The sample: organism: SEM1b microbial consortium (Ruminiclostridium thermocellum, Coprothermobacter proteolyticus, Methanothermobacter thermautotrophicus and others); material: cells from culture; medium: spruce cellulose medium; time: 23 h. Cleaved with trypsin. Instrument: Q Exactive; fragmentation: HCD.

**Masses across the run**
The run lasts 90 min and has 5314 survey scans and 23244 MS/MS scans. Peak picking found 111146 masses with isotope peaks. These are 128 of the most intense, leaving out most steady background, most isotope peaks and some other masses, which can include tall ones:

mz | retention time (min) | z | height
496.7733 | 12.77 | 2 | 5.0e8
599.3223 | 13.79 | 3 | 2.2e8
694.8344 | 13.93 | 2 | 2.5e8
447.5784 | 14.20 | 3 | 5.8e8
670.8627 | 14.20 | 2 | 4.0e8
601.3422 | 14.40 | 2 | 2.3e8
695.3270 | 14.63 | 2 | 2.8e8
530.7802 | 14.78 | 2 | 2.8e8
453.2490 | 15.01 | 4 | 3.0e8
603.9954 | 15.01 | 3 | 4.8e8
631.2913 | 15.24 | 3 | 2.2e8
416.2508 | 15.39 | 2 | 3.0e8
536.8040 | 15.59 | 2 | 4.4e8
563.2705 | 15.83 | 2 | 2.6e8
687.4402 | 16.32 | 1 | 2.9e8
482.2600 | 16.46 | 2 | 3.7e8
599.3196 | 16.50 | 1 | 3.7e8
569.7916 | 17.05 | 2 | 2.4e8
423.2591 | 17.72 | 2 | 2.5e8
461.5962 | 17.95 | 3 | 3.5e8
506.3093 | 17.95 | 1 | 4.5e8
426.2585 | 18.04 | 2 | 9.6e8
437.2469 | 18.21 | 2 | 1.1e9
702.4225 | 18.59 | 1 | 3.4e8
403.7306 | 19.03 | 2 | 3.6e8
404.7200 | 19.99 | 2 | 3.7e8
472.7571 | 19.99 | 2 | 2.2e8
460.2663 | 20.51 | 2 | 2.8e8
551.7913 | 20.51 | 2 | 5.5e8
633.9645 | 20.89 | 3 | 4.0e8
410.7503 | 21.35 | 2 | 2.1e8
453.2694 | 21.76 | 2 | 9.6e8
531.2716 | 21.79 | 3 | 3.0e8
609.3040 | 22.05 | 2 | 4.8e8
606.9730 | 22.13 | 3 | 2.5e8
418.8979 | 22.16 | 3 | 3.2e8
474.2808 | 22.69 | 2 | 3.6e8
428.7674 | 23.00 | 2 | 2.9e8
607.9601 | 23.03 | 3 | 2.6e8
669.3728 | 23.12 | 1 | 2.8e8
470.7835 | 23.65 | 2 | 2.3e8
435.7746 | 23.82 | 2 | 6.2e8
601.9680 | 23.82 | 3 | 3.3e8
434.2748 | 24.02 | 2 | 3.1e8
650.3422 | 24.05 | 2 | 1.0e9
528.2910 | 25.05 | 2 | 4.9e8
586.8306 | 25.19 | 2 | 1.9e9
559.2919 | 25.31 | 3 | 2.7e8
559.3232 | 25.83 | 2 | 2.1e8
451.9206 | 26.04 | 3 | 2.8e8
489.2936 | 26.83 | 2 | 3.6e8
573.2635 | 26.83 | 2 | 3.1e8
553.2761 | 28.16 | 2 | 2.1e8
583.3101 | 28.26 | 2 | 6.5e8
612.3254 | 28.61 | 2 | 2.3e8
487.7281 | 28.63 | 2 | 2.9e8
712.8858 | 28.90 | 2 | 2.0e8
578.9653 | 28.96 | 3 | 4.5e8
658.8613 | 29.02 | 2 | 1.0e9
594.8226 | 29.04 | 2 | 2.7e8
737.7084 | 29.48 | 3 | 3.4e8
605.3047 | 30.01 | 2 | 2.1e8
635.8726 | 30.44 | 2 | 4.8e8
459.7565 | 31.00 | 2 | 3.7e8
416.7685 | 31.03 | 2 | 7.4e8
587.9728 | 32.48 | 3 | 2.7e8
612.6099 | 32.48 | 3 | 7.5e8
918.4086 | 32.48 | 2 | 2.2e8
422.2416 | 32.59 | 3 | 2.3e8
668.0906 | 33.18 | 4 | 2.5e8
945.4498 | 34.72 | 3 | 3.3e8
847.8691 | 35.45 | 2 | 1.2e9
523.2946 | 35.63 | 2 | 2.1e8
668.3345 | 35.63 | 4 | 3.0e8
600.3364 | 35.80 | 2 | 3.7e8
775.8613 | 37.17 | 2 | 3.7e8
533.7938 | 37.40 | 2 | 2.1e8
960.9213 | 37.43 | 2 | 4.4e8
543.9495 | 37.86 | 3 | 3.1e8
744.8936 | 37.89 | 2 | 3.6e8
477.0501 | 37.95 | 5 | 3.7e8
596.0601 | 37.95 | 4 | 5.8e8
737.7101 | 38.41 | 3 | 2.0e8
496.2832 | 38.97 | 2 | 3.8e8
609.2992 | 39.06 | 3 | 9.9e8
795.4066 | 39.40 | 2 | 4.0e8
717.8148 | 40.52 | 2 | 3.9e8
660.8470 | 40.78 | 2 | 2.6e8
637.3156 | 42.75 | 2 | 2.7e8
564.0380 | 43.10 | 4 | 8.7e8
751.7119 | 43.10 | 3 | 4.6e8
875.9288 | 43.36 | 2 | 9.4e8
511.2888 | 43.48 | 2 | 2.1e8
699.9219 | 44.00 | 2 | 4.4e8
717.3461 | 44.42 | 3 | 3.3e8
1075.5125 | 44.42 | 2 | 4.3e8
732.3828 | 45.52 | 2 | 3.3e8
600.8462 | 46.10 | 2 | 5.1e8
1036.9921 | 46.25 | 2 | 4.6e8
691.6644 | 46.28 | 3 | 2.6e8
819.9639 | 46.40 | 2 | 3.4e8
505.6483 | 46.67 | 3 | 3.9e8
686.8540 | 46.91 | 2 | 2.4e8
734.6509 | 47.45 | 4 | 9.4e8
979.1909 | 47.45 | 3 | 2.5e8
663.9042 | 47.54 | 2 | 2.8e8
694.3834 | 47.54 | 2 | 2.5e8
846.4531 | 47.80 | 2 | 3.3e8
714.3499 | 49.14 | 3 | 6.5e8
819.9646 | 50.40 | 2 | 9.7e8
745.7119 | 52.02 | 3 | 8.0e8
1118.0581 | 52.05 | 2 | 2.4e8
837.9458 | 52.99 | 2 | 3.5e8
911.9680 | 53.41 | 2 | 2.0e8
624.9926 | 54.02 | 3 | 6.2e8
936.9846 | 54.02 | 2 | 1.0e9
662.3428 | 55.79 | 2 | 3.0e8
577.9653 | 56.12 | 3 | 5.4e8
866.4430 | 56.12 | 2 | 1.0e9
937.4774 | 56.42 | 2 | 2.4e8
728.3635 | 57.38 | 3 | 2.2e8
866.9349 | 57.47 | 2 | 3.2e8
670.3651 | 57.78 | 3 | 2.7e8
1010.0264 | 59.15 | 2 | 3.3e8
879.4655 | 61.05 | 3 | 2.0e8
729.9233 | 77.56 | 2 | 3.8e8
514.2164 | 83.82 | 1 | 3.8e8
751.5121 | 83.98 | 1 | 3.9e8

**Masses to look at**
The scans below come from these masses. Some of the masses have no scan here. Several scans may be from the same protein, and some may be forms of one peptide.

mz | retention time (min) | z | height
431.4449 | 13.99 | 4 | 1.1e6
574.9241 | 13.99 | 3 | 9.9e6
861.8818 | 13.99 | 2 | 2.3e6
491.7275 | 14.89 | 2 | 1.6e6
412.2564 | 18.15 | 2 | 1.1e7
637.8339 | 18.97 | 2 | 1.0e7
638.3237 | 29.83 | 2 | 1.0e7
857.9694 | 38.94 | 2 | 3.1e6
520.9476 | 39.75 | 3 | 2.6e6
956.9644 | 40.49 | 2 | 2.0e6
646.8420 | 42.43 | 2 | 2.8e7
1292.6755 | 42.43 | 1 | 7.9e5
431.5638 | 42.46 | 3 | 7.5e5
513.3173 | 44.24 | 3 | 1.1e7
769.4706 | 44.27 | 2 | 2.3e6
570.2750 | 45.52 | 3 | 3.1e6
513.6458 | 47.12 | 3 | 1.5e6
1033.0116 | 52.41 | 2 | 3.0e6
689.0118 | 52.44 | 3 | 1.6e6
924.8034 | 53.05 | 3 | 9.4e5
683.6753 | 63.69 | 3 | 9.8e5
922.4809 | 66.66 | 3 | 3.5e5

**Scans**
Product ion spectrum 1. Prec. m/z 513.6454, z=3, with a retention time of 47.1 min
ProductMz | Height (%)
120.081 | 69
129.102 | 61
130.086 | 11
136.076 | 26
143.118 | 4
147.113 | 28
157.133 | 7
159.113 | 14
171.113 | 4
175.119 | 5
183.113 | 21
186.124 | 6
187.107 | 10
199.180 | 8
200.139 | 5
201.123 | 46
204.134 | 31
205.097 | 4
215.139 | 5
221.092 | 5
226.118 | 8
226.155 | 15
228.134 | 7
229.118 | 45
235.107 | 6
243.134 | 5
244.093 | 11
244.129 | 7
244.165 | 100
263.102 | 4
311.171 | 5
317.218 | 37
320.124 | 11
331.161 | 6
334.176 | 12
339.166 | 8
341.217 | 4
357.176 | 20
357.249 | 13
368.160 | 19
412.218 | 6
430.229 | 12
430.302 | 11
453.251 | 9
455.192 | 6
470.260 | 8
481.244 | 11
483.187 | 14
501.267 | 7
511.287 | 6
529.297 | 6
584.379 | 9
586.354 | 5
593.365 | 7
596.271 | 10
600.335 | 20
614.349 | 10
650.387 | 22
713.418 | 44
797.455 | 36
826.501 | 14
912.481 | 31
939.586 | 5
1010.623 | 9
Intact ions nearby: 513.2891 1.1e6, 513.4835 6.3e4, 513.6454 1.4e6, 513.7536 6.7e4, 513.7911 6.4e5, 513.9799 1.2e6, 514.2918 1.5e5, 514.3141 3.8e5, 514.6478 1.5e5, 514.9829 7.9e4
Fragment assignments: y(1) = 147.113, y(2) = 244.165, y(3) = 357.249, y(5) = 584.379, y(8) = 939.586, y(9) = 1010.623, b(2) = 187.107, b(4) = 430.229, b(5) = 529.297, b(6) = 600.335, b(7) = 713.418, b(8) = 826.501, y(1)-H2O = 129.102, y(1)-NH3 = 130.086, y(2)-H2O = 226.155, b(4)-H2O = 412.218, b(5)-H2O = 511.287, a(2) = 159.113, int(SDK) = 331.161, int(NLL) = 341.217, int(LQ[+0.9840]N) = 357.176, int(LLQ[+0.9840]N) = 470.260
Matches:
#1 VSDKVALLQ[+0.9840]NLLPK (probable, 95%)
Source protein: Phosphoglycerate kinase (pgk, B5Y8I0, Coprothermobacter proteolyticus)

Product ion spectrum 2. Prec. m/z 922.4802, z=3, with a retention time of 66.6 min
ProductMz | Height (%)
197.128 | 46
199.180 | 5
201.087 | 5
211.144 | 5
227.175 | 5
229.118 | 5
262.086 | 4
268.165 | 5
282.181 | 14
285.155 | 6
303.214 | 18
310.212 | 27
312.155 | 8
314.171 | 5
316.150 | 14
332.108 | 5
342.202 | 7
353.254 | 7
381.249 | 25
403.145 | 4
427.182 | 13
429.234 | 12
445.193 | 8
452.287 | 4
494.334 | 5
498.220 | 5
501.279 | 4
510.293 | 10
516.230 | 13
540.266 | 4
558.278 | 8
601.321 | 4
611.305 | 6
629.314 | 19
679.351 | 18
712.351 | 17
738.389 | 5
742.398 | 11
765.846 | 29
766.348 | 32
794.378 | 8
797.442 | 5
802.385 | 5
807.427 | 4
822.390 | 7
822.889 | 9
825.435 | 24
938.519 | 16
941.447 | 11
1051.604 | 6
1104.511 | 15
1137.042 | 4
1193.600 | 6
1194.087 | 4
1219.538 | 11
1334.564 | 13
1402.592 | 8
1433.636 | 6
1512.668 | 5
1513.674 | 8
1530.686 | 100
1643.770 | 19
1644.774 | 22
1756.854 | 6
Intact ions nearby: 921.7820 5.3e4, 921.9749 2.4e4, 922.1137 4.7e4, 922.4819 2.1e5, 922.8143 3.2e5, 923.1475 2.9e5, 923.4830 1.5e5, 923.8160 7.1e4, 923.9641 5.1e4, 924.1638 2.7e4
Fragment assignments: y(2) = 303.214, y(5) = 679.351, y(6) = 794.378, y(7) = 941.447, y(8) = 1104.511, y(9) = 1219.538, y(10) = 1334.564, y(11) = 1433.636, y(12) = 1530.686, y(12)^2+ = 765.846, y(13) = 1643.770, y(13)^2+ = 822.390, y(14) = 1756.854, b(3) = 282.181, b(4) = 381.249, b(5) = 494.334, y(12)-H2O = 1512.668, a(4) = 353.254, int(PV) = 197.128, int(LI-CO) = 199.180, int(AE) = 201.087, int(LP) = 211.144, int(LI) = 227.175, int(DL) = 229.118, int(LPV) = 310.212, int(PVD) = 312.155, int(LAE) = 314.171, int(SDL) = 316.150, int(ESD) = 332.108, int(DLI) = 342.202, int(AESD) = 403.145, int(PVDD) = 427.182, int(SDLI) = 429.234, int(ESDL) = 445.193, int(PVLAE) = 510.293, y(12)^2+ isotope = 766.348, y(13)^2+ isotope = 822.889, y(12)-H2O isotope = 1513.674, y(13) isotope = 1644.774
Matches:
#1 ALPVLAESDLIIPVDDYFDFNDRK (confident, 99%)
Source protein: Extracellular solute-binding protein family 1 (Cthe_1046, A3DE99, Acetivibrio thermocellus)

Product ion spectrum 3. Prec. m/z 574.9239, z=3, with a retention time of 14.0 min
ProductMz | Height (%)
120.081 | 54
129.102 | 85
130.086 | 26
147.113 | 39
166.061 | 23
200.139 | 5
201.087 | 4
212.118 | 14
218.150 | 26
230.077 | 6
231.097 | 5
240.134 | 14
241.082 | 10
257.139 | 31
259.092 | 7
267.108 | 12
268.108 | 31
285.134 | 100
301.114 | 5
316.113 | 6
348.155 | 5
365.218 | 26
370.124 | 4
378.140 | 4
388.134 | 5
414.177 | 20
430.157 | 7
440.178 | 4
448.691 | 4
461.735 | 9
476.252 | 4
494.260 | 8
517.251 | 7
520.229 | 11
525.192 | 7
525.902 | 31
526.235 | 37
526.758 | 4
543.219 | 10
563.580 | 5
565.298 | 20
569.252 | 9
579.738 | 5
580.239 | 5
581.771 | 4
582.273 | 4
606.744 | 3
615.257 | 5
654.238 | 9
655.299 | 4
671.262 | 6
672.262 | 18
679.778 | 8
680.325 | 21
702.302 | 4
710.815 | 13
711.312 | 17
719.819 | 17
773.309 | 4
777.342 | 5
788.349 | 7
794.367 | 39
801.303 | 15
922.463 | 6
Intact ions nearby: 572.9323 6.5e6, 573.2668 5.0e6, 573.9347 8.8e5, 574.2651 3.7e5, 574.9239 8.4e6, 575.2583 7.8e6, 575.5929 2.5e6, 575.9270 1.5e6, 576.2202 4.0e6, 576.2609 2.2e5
Fragment assignments: y(1) = 147.113, y(2) = 218.150, y(3) = 365.218, y(4) = 494.260, y(5) = 565.298, y(6) = 680.325, y(7) = 794.367, y(8) = 922.463, y(8)^2+ = 461.735, y(11)^2+ = 655.299, y(12)^2+ = 719.819, y(13)^2+ = 788.349, y(13)^3+ = 525.902, b(2) = 285.134, b(3) = 414.177, b(4) = 543.219, b(5) = 672.262, b(6) = 801.303, b(9)^2+ = 579.738, b(10)^2+ = 615.257, b(11)^2+ = 679.778, y(1)-H2O = 129.102, y(1)-NH3 = 130.086, y(2)-H2O = 200.139, y(4)-H2O = 476.252, y(7)-NH3 = 777.342, y(9)-H2O^2+ = 517.251, y(10)-H2O^2+ = 581.771, y(12)-H2O^2+ = 710.815, y(12)-NH3^2+ = 711.312, b(10)-NH3^2+ = 606.744, b(11)-NH3^2+ = 671.262, a(2) = 257.139, a(6) = 773.309, prec-NH3^3+ = 569.252, int(AE) = 201.087, int(ND) = 230.077, int(EE-CO) = 231.097, int(EE-H2O) = 241.082, int(EE) = 259.092, int(HE) = 267.108, int(NDA) = 301.114, int(DAE) = 316.113, int(AEF) = 348.155, int(EEE-H2O) = 370.124, int(EEE) = 388.134, int(NDAE) = 430.157, int(HEEE) = 525.192, immonium F = 120.081, y(13)^3+ isotope = 526.235, b(9)^2+ isotope = 580.239, y(10)-H2O^2+ isotope = 582.273
Matches:
#1 FHEEEEKNDAEFAK (confident, 99%)
Source protein: Phosphoglycerate kinase (pgk, B5Y8I0, Coprothermobacter proteolyticus)

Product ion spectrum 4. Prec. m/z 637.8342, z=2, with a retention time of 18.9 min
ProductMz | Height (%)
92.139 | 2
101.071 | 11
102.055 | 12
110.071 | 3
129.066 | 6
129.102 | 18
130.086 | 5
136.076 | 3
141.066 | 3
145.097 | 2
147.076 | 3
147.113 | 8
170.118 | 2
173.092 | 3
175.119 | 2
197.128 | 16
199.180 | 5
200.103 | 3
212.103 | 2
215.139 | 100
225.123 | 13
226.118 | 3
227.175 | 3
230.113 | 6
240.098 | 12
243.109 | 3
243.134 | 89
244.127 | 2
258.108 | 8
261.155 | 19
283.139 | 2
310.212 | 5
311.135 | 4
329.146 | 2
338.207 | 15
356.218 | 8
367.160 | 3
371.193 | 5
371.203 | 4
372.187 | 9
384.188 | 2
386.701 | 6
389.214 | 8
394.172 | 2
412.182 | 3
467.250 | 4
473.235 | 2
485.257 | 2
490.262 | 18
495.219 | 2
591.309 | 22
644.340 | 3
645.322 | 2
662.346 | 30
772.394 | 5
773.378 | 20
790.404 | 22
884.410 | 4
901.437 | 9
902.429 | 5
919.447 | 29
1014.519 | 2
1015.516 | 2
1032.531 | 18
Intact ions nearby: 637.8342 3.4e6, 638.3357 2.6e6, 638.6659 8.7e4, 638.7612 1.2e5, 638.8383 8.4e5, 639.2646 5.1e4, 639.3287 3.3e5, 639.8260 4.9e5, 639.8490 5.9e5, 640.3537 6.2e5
Fragment assignments: y(1) = 147.113, y(2) = 261.155, y(3) = 389.214, y(4) = 490.262, y(5) = 591.309, y(6) = 662.346, y(7) = 790.404, y(8) = 919.447, y(9) = 1032.531, b(2) = 243.134, b(3) = 356.218, b(4) = 485.257, b(9) = 1014.519, y(1)-H2O = 129.102, y(1)-NH3 = 130.086, y(2)-NH3 = 244.127, y(3)-H2O = 371.203, y(3)-NH3 = 372.187, y(4)-NH3 = 473.235, y(6)-H2O = 644.340, y(6)-NH3 = 645.322, y(7)-H2O = 772.394, y(7)-NH3 = 773.378, y(7)-H2O^2+ = 386.701, y(8)-H2O = 901.437, y(8)-NH3 = 902.429, b(2)-H2O = 225.123, b(3)-H2O = 338.207, b(4)-H2O = 467.250, a(1) = 102.055, a(2) = 215.139, int(AT-CO) = 145.097, int(AT) = 173.092, int(LL-CO) = 199.180, int(QA) = 200.103, int(TQ-H2O) = 212.103, int(LL) = 227.175, int(TQ) = 230.113, int(EQ-H2O) = 240.098, int(QN) = 243.109, int(EQ) = 258.108, int(EQA-H2O) = 311.135, int(EQA) = 329.146, int(LEQ) = 371.193, immonium Q = 101.071, b(9) isotope = 1015.516
Matches:
#1 ELLEQATTQNK (confident, 99%)
Source protein: Phosphoglycerate kinase (pgk, B5Y8I0, Coprothermobacter proteolyticus)

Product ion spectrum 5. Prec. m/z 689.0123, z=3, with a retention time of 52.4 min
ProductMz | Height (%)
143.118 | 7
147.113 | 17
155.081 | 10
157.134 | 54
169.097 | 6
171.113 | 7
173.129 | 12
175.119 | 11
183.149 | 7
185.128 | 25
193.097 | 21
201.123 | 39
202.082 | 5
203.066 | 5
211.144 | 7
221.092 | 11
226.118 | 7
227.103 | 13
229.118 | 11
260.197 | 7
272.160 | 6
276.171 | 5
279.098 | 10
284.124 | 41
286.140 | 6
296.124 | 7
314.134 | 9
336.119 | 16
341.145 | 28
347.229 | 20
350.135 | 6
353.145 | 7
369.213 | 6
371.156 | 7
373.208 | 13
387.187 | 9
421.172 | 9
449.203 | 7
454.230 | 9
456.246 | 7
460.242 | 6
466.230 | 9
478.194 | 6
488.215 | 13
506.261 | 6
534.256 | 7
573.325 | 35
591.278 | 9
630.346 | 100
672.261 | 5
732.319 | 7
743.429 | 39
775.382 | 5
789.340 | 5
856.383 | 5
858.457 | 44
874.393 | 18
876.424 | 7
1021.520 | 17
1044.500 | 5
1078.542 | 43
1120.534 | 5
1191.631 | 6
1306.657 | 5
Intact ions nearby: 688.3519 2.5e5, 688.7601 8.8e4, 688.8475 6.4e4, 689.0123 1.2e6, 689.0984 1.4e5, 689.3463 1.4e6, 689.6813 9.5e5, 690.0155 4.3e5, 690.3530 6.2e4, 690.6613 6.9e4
Fragment assignments: y(1) = 147.113, y(2) = 260.197, y(3) = 347.229, y(5) = 573.325, y(6) = 630.346, y(7) = 743.429, y(8) = 858.457, y(9) = 1021.520, y(10) = 1078.542, y(11) = 1191.631, y(12) = 1306.657, b(2) = 185.128, b(3) = 272.160, b(4) = 387.187, b(5) = 534.256, b(6) = 591.278, b(9) = 874.393, b(11) = 1044.500, b(9)-H2O = 856.383, a(2) = 157.134, a(5) = 506.261, int(IG-CO) = 143.118, int(GP) = 155.081, int(PA) = 169.097, int(IG) = 171.113, int(IS-CO) = 173.129, int(GY-CO) = 193.097, int(IS) = 201.123, int(SD) = 203.066, int(GY) = 221.092, int(GPA) = 226.118, int(PE) = 227.103, int(DI) = 229.118, int(YD) = 279.098, int(PAD) = 284.124, int(DIG) = 286.140, int(PES-H2O) = 296.124, int(PES) = 314.134, int(GYD) = 336.119, int(GPAD) = 341.145, int(SDF) = 350.135, int(GPES) = 371.156, int(DIGY) = 449.203, int(PADIG) = 454.230
Matches:
#1 AISDFGPADIGYDIGPESIK (confident, 99%)
Source protein: Phosphoglycerate kinase (pgk, B5Y8I0, Coprothermobacter proteolyticus)

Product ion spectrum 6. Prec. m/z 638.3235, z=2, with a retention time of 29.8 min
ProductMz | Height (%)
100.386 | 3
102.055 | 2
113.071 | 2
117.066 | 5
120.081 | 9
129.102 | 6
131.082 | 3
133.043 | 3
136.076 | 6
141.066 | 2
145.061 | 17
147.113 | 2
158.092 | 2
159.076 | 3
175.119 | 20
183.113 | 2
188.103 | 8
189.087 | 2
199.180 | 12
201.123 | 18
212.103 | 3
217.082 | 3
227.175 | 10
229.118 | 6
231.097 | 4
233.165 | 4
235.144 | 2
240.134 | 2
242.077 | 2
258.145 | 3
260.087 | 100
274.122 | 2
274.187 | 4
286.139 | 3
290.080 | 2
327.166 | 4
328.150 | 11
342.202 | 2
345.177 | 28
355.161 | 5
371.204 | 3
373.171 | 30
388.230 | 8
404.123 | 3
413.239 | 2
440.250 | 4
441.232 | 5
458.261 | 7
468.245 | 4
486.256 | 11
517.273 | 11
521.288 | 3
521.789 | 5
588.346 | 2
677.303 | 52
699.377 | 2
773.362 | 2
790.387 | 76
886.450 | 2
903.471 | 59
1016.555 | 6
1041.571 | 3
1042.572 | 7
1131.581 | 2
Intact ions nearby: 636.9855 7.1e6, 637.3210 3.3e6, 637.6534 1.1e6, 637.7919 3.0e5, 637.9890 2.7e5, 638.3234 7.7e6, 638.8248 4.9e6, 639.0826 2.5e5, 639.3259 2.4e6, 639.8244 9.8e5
Fragment assignments: y(1) = 175.119, y(2) = 274.187, y(3) = 388.230, y(4) = 517.273, y(5) = 677.303, y(6) = 790.387, y(7) = 903.471, y(8) = 1016.555, y(9) = 1131.581, b(2) = 145.061, b(3) = 260.087, b(4) = 373.171, b(5) = 486.256, y(1)-NH3 = 158.092, y(3)-NH3 = 371.204, y(6)-NH3 = 773.362, y(7)-NH3 = 886.450, b(3)-H2O = 242.077, b(4)-H2O = 355.161, b(5)-H2O = 468.245, a(2) = 117.066, a(4) = 345.177, a(5) = 458.261, int(IL-CO) = 199.180, int(DI-CO) = 201.123, int(IL) = 227.175, int(DI) = 229.118, int(LC[+57.0215]) = 274.122, int(GDI) = 286.139, int(C[+57.0215]E) = 290.080, int(DIL) = 342.202, int(C[+57.0215]EN) = 404.123, immonium E = 102.055, immonium C(cam) = 133.043
Matches:
#1 SGDILLC[+57.0215]ENVR (confident, 99%)
Source protein: Phosphoglycerate kinase (pgk, B5Y8I0, Coprothermobacter proteolyticus)

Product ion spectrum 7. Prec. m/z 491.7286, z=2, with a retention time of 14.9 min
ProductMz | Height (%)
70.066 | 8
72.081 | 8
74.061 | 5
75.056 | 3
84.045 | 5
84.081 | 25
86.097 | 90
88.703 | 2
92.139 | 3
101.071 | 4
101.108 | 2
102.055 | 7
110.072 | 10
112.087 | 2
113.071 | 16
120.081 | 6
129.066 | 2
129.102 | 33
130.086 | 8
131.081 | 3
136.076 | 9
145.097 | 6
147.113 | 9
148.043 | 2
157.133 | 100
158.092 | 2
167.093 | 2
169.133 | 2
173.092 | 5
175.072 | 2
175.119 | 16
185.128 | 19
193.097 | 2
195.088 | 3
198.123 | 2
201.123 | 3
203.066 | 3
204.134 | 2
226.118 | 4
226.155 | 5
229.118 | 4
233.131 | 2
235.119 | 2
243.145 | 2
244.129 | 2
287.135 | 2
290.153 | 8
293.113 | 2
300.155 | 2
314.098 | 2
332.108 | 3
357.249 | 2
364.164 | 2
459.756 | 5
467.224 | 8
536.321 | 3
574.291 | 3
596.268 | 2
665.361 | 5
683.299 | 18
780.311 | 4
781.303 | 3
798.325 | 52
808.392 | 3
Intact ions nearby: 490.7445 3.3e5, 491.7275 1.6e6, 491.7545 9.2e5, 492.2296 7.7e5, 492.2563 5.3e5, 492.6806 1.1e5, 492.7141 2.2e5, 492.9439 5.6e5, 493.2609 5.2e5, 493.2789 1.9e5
Fragment assignments: y(1) = 175.119, y(3) = 467.224, y(4) = 596.268, y(5) = 683.299, y(6) = 798.325, b(2) = 185.128, b(3) = 300.155, y(1)-NH3 = 158.092, y(2)-NH3 = 287.135, y(6)-H2O = 780.311, y(6)-NH3 = 781.303, a(2) = 157.133, int(DS-CO) = 175.072, int(ID-CO) = 201.123, int(DS) = 203.066, int(ID) = 229.118, int(EY) = 293.113, int(DSE-H2O) = 314.098, int(DSE) = 332.108, immonium E-H2O = 84.045, immonium L/I = 86.097, immonium E = 102.055, immonium R-NH3 = 112.087, immonium Y = 136.076
Matches:
#1 AIDSEYER (confident, 99%)
Source protein: Extracellular solute-binding protein family 1 (Cthe_1046, A3DE99, Acetivibrio thermocellus)

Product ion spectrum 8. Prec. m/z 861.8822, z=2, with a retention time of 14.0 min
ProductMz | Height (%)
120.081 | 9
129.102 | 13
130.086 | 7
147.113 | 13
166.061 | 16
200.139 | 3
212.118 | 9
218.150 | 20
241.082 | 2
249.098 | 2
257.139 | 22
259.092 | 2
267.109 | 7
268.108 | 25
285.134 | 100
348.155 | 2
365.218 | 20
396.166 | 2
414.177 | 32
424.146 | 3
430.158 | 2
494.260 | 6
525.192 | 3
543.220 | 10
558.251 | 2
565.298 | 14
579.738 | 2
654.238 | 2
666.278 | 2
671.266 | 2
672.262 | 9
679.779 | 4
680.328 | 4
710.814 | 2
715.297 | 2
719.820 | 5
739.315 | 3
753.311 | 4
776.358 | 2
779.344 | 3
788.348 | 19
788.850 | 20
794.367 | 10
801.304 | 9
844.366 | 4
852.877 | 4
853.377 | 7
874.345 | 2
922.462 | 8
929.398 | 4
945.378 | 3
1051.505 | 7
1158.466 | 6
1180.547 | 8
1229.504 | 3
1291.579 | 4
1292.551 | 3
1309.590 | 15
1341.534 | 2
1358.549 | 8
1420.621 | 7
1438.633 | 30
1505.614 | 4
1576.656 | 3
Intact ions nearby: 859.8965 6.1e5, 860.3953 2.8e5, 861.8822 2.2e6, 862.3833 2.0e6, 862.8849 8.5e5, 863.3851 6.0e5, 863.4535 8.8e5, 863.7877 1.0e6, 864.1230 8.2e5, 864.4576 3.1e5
Same neutral mass as scan 3, in a different charge state and at about the same time. Recurring here: that scan's y(3), y(4), y(5), y(6), y(7), y(8), y(12)^2+ and y(13)^2+.
Fragment assignments: y(1) = 147.113, y(2) = 218.150, y(3) = 365.218, y(4) = 494.260, y(5) = 565.298, y(6) = 680.328, y(7) = 794.367, y(8) = 922.462, y(9) = 1051.505, y(10) = 1180.547, y(11) = 1309.590, y(12) = 1438.633, y(12)^2+ = 719.820, y(13)^2+ = 788.348, b(2) = 285.134, b(3) = 414.177, b(4) = 543.220, b(5) = 672.262, b(6) = 801.304, b(7) = 929.398, b(9) = 1158.466, b(9)^2+ = 579.738, b(10) = 1229.504, b(11) = 1358.549, b(11)^2+ = 679.779, b(12) = 1505.614, b(12)^2+ = 753.311, b(13) = 1576.656, y(1)-H2O = 129.102, y(1)-NH3 = 130.086, y(2)-H2O = 200.139, y(7)-H2O = 776.358, y(11)-H2O = 1291.579, y(12)-H2O = 1420.621, y(12)-H2O^2+ = 710.814, y(13)-H2O^2+ = 779.344, b(3)-H2O = 396.166, b(11)-NH3 = 1341.534, b(11)-NH3^2+ = 671.266, a(2) = 257.139, prec-H2O^2+ = 852.877, prec-NH3^2+ = 853.377, int(EE-H2O) = 241.082, int(HE-H2O) = 249.098, int(EE) = 259.092, int(HE) = 267.109, int(AEF) = 348.155, int(NDAE) = 430.158, int(HEEE) = 525.192, immonium F = 120.081, y(13)^2+ isotope = 788.850
Matches:
#1 FHEEEEKNDAEFAK (confident, 99%)
Source protein: Phosphoglycerate kinase (pgk, B5Y8I0, Coprothermobacter proteolyticus)

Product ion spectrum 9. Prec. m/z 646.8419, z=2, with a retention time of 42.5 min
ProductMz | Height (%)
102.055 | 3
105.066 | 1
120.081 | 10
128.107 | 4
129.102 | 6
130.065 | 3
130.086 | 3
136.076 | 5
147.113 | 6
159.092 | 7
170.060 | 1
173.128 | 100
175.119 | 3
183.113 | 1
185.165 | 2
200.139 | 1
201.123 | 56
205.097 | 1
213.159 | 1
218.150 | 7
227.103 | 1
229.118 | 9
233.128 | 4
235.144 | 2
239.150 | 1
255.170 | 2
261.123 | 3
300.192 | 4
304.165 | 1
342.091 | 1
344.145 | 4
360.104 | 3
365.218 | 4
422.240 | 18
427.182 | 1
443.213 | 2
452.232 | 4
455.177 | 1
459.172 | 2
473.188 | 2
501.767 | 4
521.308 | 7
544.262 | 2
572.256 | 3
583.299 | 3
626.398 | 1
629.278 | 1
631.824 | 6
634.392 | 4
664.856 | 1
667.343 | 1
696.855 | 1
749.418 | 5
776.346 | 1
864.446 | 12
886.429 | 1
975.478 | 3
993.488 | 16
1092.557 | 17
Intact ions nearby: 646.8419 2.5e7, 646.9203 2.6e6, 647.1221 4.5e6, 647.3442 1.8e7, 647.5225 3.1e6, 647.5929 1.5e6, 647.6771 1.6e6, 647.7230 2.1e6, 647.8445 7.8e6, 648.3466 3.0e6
Fragment assignments: y(1) = 147.113, y(2) = 218.150, y(3) = 365.218, y(4) = 422.240, y(5) = 521.308, y(6) = 634.392, y(7) = 749.418, y(8) = 864.446, y(9) = 993.488, y(10) = 1092.557, b(2) = 201.123, b(3) = 300.192, b(5) = 544.262, y(1)-H2O = 129.102, y(1)-NH3 = 130.086, y(2)-H2O = 200.139, y(9)-H2O = 975.478, b(2)-H2O = 183.113, a(2) = 173.128, int(IV-CO) = 185.165, int(GF) = 205.097, int(IV) = 213.159, int(VE) = 229.118, int(VGF) = 304.165, int(EDD-H2O) = 342.091, int(VED) = 344.145, int(EDD) = 360.104, int(DDLV) = 443.213, int(VEDD) = 459.172, int(EDDL) = 473.188, immonium E = 102.055, immonium F = 120.081
Matches:
#1 SIVEDDLVGFAK (confident, 99%)
Source protein: Phosphoglycerate kinase (pgk, B5Y8I0, Coprothermobacter proteolyticus)

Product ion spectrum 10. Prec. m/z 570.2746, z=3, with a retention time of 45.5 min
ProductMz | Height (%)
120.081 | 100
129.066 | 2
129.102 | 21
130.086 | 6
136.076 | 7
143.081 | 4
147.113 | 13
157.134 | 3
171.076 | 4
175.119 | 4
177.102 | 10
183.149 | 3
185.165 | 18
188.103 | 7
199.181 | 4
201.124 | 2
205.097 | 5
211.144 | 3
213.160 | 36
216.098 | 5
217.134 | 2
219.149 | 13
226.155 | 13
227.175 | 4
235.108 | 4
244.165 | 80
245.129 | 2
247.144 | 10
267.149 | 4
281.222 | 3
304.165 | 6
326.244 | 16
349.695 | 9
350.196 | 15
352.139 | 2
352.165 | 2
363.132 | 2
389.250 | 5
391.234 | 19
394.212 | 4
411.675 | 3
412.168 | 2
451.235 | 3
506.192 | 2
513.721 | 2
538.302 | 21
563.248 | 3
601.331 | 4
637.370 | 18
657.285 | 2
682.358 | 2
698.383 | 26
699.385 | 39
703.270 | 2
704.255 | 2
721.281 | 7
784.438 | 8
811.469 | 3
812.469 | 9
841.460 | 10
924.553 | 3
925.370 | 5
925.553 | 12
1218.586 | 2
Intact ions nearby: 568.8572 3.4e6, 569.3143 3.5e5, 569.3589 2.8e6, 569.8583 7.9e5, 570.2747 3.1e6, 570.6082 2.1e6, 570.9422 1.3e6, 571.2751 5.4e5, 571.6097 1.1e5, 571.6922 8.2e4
Fragment assignments: y(1) = 147.113, y(2) = 244.165, y(3) = 391.234, y(4) = 538.302, y(5) = 637.370, y(6) = 784.438, y(7) = 841.460, y(10) = 1218.586, b(2) = 216.098, b(3) = 363.132, b(6) = 721.281, b(8) = 925.370, y(1)-H2O = 129.102, y(1)-NH3 = 130.086, y(2)-H2O = 226.155, b(6)-CH4SO = 657.285, b(6)-H2O = 703.270, b(6)-NH3 = 704.255, b(6)-H2O^2+ = 352.139, a(2) = 188.103, int(FG-CO) = 177.102, int(FG) = 205.097, int(FP-CO) = 217.134, int(FV-CO) = 219.149, int(FP) = 245.129, int(FV) = 247.144, int(GFV) = 304.165, int(FGF) = 352.165, int(FVF) = 394.212, int(FGFV) = 451.235, int(M[+15.9949]KDD) = 506.192, immonium F = 120.081
Matches:
#1 NTM[+15.9949]KDDFGFVFFPK (confident, 99%)
Source protein: Extracellular solute-binding protein family 1 (Cthe_1046, A3DE99, Acetivibrio thermocellus)

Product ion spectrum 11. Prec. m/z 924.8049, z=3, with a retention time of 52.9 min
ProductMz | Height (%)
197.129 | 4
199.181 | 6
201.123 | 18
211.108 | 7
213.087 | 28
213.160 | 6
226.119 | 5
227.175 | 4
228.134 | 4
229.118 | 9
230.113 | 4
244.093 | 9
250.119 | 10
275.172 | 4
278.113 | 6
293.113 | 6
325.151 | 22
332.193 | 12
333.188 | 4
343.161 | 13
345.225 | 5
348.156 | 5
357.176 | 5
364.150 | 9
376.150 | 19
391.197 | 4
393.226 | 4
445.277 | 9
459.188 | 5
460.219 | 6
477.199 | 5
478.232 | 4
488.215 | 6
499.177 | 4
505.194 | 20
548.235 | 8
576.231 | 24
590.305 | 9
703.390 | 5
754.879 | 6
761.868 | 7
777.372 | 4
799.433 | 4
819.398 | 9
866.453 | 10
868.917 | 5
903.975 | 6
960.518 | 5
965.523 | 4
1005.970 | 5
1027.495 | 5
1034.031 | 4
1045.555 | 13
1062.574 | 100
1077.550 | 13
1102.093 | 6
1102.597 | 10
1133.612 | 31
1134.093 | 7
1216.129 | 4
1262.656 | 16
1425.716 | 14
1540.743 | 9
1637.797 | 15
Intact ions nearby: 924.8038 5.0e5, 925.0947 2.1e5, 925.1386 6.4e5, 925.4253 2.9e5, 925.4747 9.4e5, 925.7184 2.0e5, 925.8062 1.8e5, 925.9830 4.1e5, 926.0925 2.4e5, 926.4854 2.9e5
Fragment assignments: y(3) = 275.172, y(4) = 332.193, y(5) = 445.277, y(16)^2+ = 903.975, y(17)^2+ = 960.518, y(18)^2+ = 1034.031, y(19)^2+ = 1077.550, y(20)^2+ = 1134.093, b(2) = 229.118, b(3) = 343.161, y(19)-CH4SO^2+ = 1045.555, y(20)-CH4SO^2+ = 1102.093, b(2)-H2O = 211.108, b(3)-H2O = 325.151, b(4)-H2O = 488.215, a(2) = 201.123, int(LGG) = 228.134, int(LSM[+15.9949]) = 348.156, int(NYL) = 391.197, int(NYLS) = 478.232, y(20)-CH4SO^2+ isotope = 1102.597
Matches:
#1 EVNYLSM[+15.9949]LTENPQ[+0.9840]RPYYLVLGGAK (possible, 55%)
#2 EVNYLSM[+15.9949]LTEN[+0.9840]PQRPYYLVLGGAK (unlikely, 25%)
Source protein: Phosphoglycerate kinase (pgk, B5Y8I0, Coprothermobacter proteolyticus), if the peptide is right

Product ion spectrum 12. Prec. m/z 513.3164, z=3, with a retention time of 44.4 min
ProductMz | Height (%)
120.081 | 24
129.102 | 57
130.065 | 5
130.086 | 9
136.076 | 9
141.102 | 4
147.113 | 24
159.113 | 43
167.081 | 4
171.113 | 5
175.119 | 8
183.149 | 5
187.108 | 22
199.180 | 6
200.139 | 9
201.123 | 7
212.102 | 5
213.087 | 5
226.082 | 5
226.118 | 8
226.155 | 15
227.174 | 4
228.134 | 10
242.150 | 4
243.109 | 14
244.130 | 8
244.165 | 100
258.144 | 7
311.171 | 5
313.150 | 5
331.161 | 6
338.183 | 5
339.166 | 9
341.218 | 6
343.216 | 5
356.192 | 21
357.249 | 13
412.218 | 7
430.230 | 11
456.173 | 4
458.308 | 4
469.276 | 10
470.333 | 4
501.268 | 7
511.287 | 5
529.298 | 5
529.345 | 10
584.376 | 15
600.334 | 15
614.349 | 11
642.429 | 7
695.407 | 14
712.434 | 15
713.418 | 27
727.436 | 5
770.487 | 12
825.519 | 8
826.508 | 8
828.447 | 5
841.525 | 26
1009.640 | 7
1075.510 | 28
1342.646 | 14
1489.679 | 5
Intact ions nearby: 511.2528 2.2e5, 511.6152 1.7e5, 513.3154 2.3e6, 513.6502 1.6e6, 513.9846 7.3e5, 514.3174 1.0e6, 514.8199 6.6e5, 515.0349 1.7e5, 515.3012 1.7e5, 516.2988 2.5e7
Compared with scan 1, this peptide measures about 0.99 Da lighter. Shared peaks include that scan's b(5), b(6), b(7), b(8), y(1), y(2), y(3) and y(5). Shifted by that mass: scan 1's y(9) to 1009.640.
Fragment assignments: y(1) = 147.113, y(2) = 244.165, y(3) = 357.249, y(4) = 470.333, y(5) = 584.376, y(6) = 712.434, y(7) = 825.519, y(9) = 1009.640, b(2) = 187.108, b(4) = 430.230, b(5) = 529.298, b(6) = 600.334, b(7) = 713.418, b(8) = 826.508, y(1)-H2O = 129.102, y(1)-NH3 = 130.086, y(2)-H2O = 226.155, b(4)-H2O = 412.218, b(5)-H2O = 511.287, b(7)-H2O = 695.407, a(2) = 159.113, int(VA) = 171.113, int(LL-CO) = 199.180, int(NL-CO) = 200.139, int(LL) = 227.174, int(NL) = 228.134, int(LQ) = 242.150, int(QN) = 243.109, int(DK) = 244.130, int(SDK-H2O) = 313.150, int(SDK) = 331.161, int(NLL) = 341.218, int(LQN) = 356.192, int(LLQN) = 469.276
Matches:
#1 VSDKVALLQNLLPK (confident, 99%)
Source protein: Phosphoglycerate kinase (pgk, B5Y8I0, Coprothermobacter proteolyticus)

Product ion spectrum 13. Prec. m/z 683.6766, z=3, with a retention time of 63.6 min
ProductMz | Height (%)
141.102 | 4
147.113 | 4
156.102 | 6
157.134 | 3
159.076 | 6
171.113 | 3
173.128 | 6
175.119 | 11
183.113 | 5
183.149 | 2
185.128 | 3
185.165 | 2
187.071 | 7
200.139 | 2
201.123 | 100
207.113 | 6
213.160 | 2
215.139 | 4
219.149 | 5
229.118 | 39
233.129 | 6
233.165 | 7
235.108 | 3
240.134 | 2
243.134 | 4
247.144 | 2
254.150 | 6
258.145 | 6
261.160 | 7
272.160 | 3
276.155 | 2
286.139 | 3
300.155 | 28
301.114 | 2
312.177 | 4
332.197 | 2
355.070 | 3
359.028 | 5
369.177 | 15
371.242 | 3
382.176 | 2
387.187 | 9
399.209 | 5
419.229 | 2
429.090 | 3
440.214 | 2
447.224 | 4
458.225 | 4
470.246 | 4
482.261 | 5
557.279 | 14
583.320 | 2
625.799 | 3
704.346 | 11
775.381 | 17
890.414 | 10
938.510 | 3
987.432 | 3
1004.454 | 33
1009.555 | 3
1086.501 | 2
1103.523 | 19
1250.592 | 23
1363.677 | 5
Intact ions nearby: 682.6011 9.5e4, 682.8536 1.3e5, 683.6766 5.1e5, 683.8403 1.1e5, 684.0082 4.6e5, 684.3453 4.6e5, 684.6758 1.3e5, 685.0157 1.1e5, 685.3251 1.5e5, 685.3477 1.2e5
Fragment assignments: y(1) = 175.119, y(2) = 312.177, y(3) = 399.209, y(4) = 470.246, y(5) = 557.279, y(6) = 704.346, y(7) = 775.381, y(8) = 890.414, y(9) = 1004.454, y(10) = 1103.523, y(11) = 1250.592, y(11)^2+ = 625.799, y(12) = 1363.677, b(2) = 229.118, b(3) = 300.155, b(4) = 387.187, y(9)-NH3 = 987.432, y(10)-NH3 = 1086.501, b(4)-H2O = 369.177, b(5)-H2O = 482.261, a(2) = 201.123, a(3) = 272.160, int(IA-CO) = 157.134, int(AS) = 159.076, int(LG) = 171.113, int(IA) = 185.128, int(GE) = 187.071, int(FS-CO) = 207.113, int(EI-CO) = 215.139, int(FV-CO) = 219.149, int(IF-CO) = 233.165, int(FS) = 235.108, int(SLG-H2O) = 240.134, int(EI) = 243.134, int(FV) = 247.144, int(SLG) = 258.145, int(IF) = 261.160, int(NDA) = 301.114, int(GEIF) = 447.224
Matches:
#1 N[+0.9840]IASLGEIFVNDAFSASHR (confident, 98%)
Source protein: Phosphoglycerate kinase (pgk, B5Y8I0, Coprothermobacter proteolyticus)

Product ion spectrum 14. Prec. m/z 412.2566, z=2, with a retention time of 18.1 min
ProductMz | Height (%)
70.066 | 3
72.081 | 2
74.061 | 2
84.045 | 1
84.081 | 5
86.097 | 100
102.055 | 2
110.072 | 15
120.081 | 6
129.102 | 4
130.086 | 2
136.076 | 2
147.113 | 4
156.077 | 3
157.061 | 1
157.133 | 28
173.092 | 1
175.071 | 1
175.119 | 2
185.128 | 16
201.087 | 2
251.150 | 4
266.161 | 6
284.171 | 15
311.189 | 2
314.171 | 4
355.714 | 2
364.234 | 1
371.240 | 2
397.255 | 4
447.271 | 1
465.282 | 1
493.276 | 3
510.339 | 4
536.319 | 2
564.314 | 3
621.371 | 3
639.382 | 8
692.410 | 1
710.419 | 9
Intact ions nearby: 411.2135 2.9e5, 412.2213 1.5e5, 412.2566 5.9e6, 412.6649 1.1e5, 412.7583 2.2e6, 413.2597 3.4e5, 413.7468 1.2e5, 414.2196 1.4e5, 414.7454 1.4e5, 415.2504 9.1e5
Fragment assignments: y(1) = 147.113, y(2) = 284.171, y(3) = 397.255, y(4) = 510.339, y(5) = 639.382, y(6) = 710.419, y(6)^2+ = 355.714, b(2) = 185.128, b(3) = 314.171, y(1)-H2O = 129.102, y(1)-NH3 = 130.086, y(2)-H2O = 266.161, y(5)-H2O = 621.371, y(5)-H2O^2+ = 311.189, y(6)-H2O = 692.410, a(2) = 157.133, int(AE-CO) = 173.092, int(AE) = 201.087, int(LH) = 251.150, int(LLH) = 364.234, int(ELLH) = 493.276, immonium E-H2O = 84.045, immonium K-NH3 = 84.081, immonium L/I = 86.097, immonium E = 102.055, immonium H = 110.072
Matches:
#1 LAELLHK (confident, 99%)
Source protein: Phosphoglycerate kinase (pgk, B5Y8I0, Coprothermobacter proteolyticus)

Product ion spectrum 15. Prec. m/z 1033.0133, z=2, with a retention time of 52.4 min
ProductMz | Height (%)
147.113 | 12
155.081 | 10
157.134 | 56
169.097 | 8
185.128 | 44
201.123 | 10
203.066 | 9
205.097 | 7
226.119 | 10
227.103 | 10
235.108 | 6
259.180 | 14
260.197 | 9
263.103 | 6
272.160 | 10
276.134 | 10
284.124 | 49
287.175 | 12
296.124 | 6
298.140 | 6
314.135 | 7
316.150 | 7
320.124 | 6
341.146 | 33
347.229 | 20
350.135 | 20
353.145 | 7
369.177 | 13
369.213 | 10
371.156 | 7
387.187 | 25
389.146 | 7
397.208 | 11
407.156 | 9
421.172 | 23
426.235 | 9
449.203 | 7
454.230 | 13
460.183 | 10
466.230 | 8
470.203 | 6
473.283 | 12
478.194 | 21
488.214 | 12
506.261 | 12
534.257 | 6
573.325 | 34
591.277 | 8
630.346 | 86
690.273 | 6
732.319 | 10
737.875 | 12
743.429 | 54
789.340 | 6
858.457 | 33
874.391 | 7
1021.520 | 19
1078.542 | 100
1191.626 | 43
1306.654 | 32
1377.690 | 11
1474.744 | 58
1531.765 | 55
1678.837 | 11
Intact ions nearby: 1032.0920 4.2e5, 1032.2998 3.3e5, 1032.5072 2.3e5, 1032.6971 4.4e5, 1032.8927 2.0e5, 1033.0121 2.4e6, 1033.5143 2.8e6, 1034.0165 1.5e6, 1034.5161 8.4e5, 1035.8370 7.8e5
The same neutral mass as scan 5, in a different charge state and at about the same time. Shared peaks include that scan's y(5), y(6), y(7), y(8), y(9), y(10), y(11) and y(12).
Fragment assignments: y(1) = 147.113, y(2) = 260.197, y(3) = 347.229, y(5) = 573.325, y(6) = 630.346, y(7) = 743.429, y(8) = 858.457, y(9) = 1021.520, y(10) = 1078.542, y(11) = 1191.626, y(12) = 1306.654, y(13) = 1377.690, y(14) = 1474.744, y(14)^2+ = 737.875, y(15) = 1531.765, y(16) = 1678.837, b(2) = 185.128, b(3) = 272.160, b(4) = 387.187, b(5) = 534.257, b(6) = 591.277, b(9) = 874.391, b(4)-H2O = 369.177, a(2) = 157.134, a(5) = 506.261, int(GP) = 155.081, int(PA) = 169.097, int(IS) = 201.123, int(SD) = 203.066, int(FG) = 205.097, int(GPA) = 226.119, int(PE) = 227.103, int(DF-CO) = 235.108, int(DF) = 263.103, int(PAD) = 284.124, int(PES-H2O) = 296.124, int(ISD-H2O) = 298.140, int(PES) = 314.135, int(ISD) = 316.150, int(DFG) = 320.124, int(GPAD) = 341.146, int(SDF) = 350.135, int(GPES) = 371.156, int(PADI) = 397.208, int(SDFG) = 407.156, int(DIGY) = 449.203, int(PADIG) = 454.230
Matches:
#1 AISDFGPADIGYDIGPESIK (confident, 99%)
Source protein: Phosphoglycerate kinase (pgk, B5Y8I0, Coprothermobacter proteolyticus)

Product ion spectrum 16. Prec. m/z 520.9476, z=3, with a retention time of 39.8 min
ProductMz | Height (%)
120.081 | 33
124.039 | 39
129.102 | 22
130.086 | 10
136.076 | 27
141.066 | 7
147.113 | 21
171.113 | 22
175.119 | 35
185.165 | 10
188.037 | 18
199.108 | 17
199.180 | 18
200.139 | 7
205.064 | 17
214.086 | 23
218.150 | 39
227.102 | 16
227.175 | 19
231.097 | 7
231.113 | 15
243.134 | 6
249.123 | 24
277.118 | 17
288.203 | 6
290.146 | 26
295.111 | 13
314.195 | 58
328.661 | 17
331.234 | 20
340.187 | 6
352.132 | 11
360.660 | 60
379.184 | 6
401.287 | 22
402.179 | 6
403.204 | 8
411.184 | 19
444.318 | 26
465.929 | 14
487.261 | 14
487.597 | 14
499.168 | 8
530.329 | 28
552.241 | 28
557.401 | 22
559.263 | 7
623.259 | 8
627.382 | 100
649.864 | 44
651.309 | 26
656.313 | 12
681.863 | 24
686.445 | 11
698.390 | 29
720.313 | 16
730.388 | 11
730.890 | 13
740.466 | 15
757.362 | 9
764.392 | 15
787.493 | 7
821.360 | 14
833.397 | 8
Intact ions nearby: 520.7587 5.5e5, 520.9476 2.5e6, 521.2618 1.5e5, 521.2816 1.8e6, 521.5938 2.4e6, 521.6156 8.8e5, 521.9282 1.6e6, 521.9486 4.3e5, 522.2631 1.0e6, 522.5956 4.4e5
Fragment assignments: none
Matches: no confident match
A peptide near this m/z would explain some peaks: GM[+15.9949]FM[+15.9949]YNTEILIAK [z=3] - y(1) = 147.113, b(2) = 205.064, y(2) = 218.150, y(3) = 331.234, b(3) = 352.132, y(4) = 444.318, b(4) = 499.168, y(5) = 557.401, y(6) = 686.445, y(7) = 787.493

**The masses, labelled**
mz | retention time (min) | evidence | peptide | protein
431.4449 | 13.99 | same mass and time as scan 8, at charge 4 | FHEEEEKNDAEFAK | pgk
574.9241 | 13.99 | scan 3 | FHEEEEKNDAEFAK | pgk
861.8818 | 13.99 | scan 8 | FHEEEEKNDAEFAK | pgk
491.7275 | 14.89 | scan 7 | AIDSEYER | Extracellular solute-binding protein family 1 (A3DE99)
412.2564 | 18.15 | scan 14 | LAELLHK | pgk
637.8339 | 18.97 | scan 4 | ELLEQATTQNK | pgk
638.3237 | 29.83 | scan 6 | SGDILLC[+57.0215]ENVR | pgk
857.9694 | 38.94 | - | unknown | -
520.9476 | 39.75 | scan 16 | unknown | -
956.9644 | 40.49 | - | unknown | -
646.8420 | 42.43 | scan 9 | SIVEDDLVGFAK | pgk
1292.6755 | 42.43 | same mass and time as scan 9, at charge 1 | SIVEDDLVGFAK | pgk
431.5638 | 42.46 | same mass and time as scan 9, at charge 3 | SIVEDDLVGFAK | pgk
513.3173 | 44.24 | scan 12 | VSDKVALLQNLLPK | pgk
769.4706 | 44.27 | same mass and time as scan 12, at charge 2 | VSDKVALLQNLLPK | pgk
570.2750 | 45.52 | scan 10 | NTM[+15.9949]KDDFGFVFFPK | Extracellular solute-binding protein family 1 (A3DE99)
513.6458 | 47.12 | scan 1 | VSDKVALLQ[+0.9840]NLLPK | pgk
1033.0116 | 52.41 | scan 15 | AISDFGPADIGYDIGPESIK | pgk
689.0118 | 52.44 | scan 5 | AISDFGPADIGYDIGPESIK | pgk
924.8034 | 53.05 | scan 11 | EVNYLSM[+15.9949]LTENPQ[+0.9840]RPYYLVLGGAK (uncertain) | pgk, if the peptide is right
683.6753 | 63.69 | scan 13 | N[+0.9840]IASLGEIFVNDAFSASHR | pgk
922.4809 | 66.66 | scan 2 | ALPVLAESDLIIPVDDYFDFNDRK | Extracellular solute-binding protein family 1 (A3DE99)

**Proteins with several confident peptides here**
- Scans 1, 3, 4, 5, 6, 8, 9, 12, 13, 14 and 15: 8 peptides of Phosphoglycerate kinase (pgk, B5Y8I0, Coprothermobacter proteolyticus). These scans cover residues 81-87, 109-152, 199-212, 237-259 and 281-300 of its 393 residues. Scan 11 may belong here too.
- Scans 2, 7 and 10: 3 peptides of Extracellular solute-binding protein family 1 (Cthe_1046, A3DE99, Acetivibrio thermocellus). These scans cover residues 119-142, 311-324 and 439-446 of its 446 residues.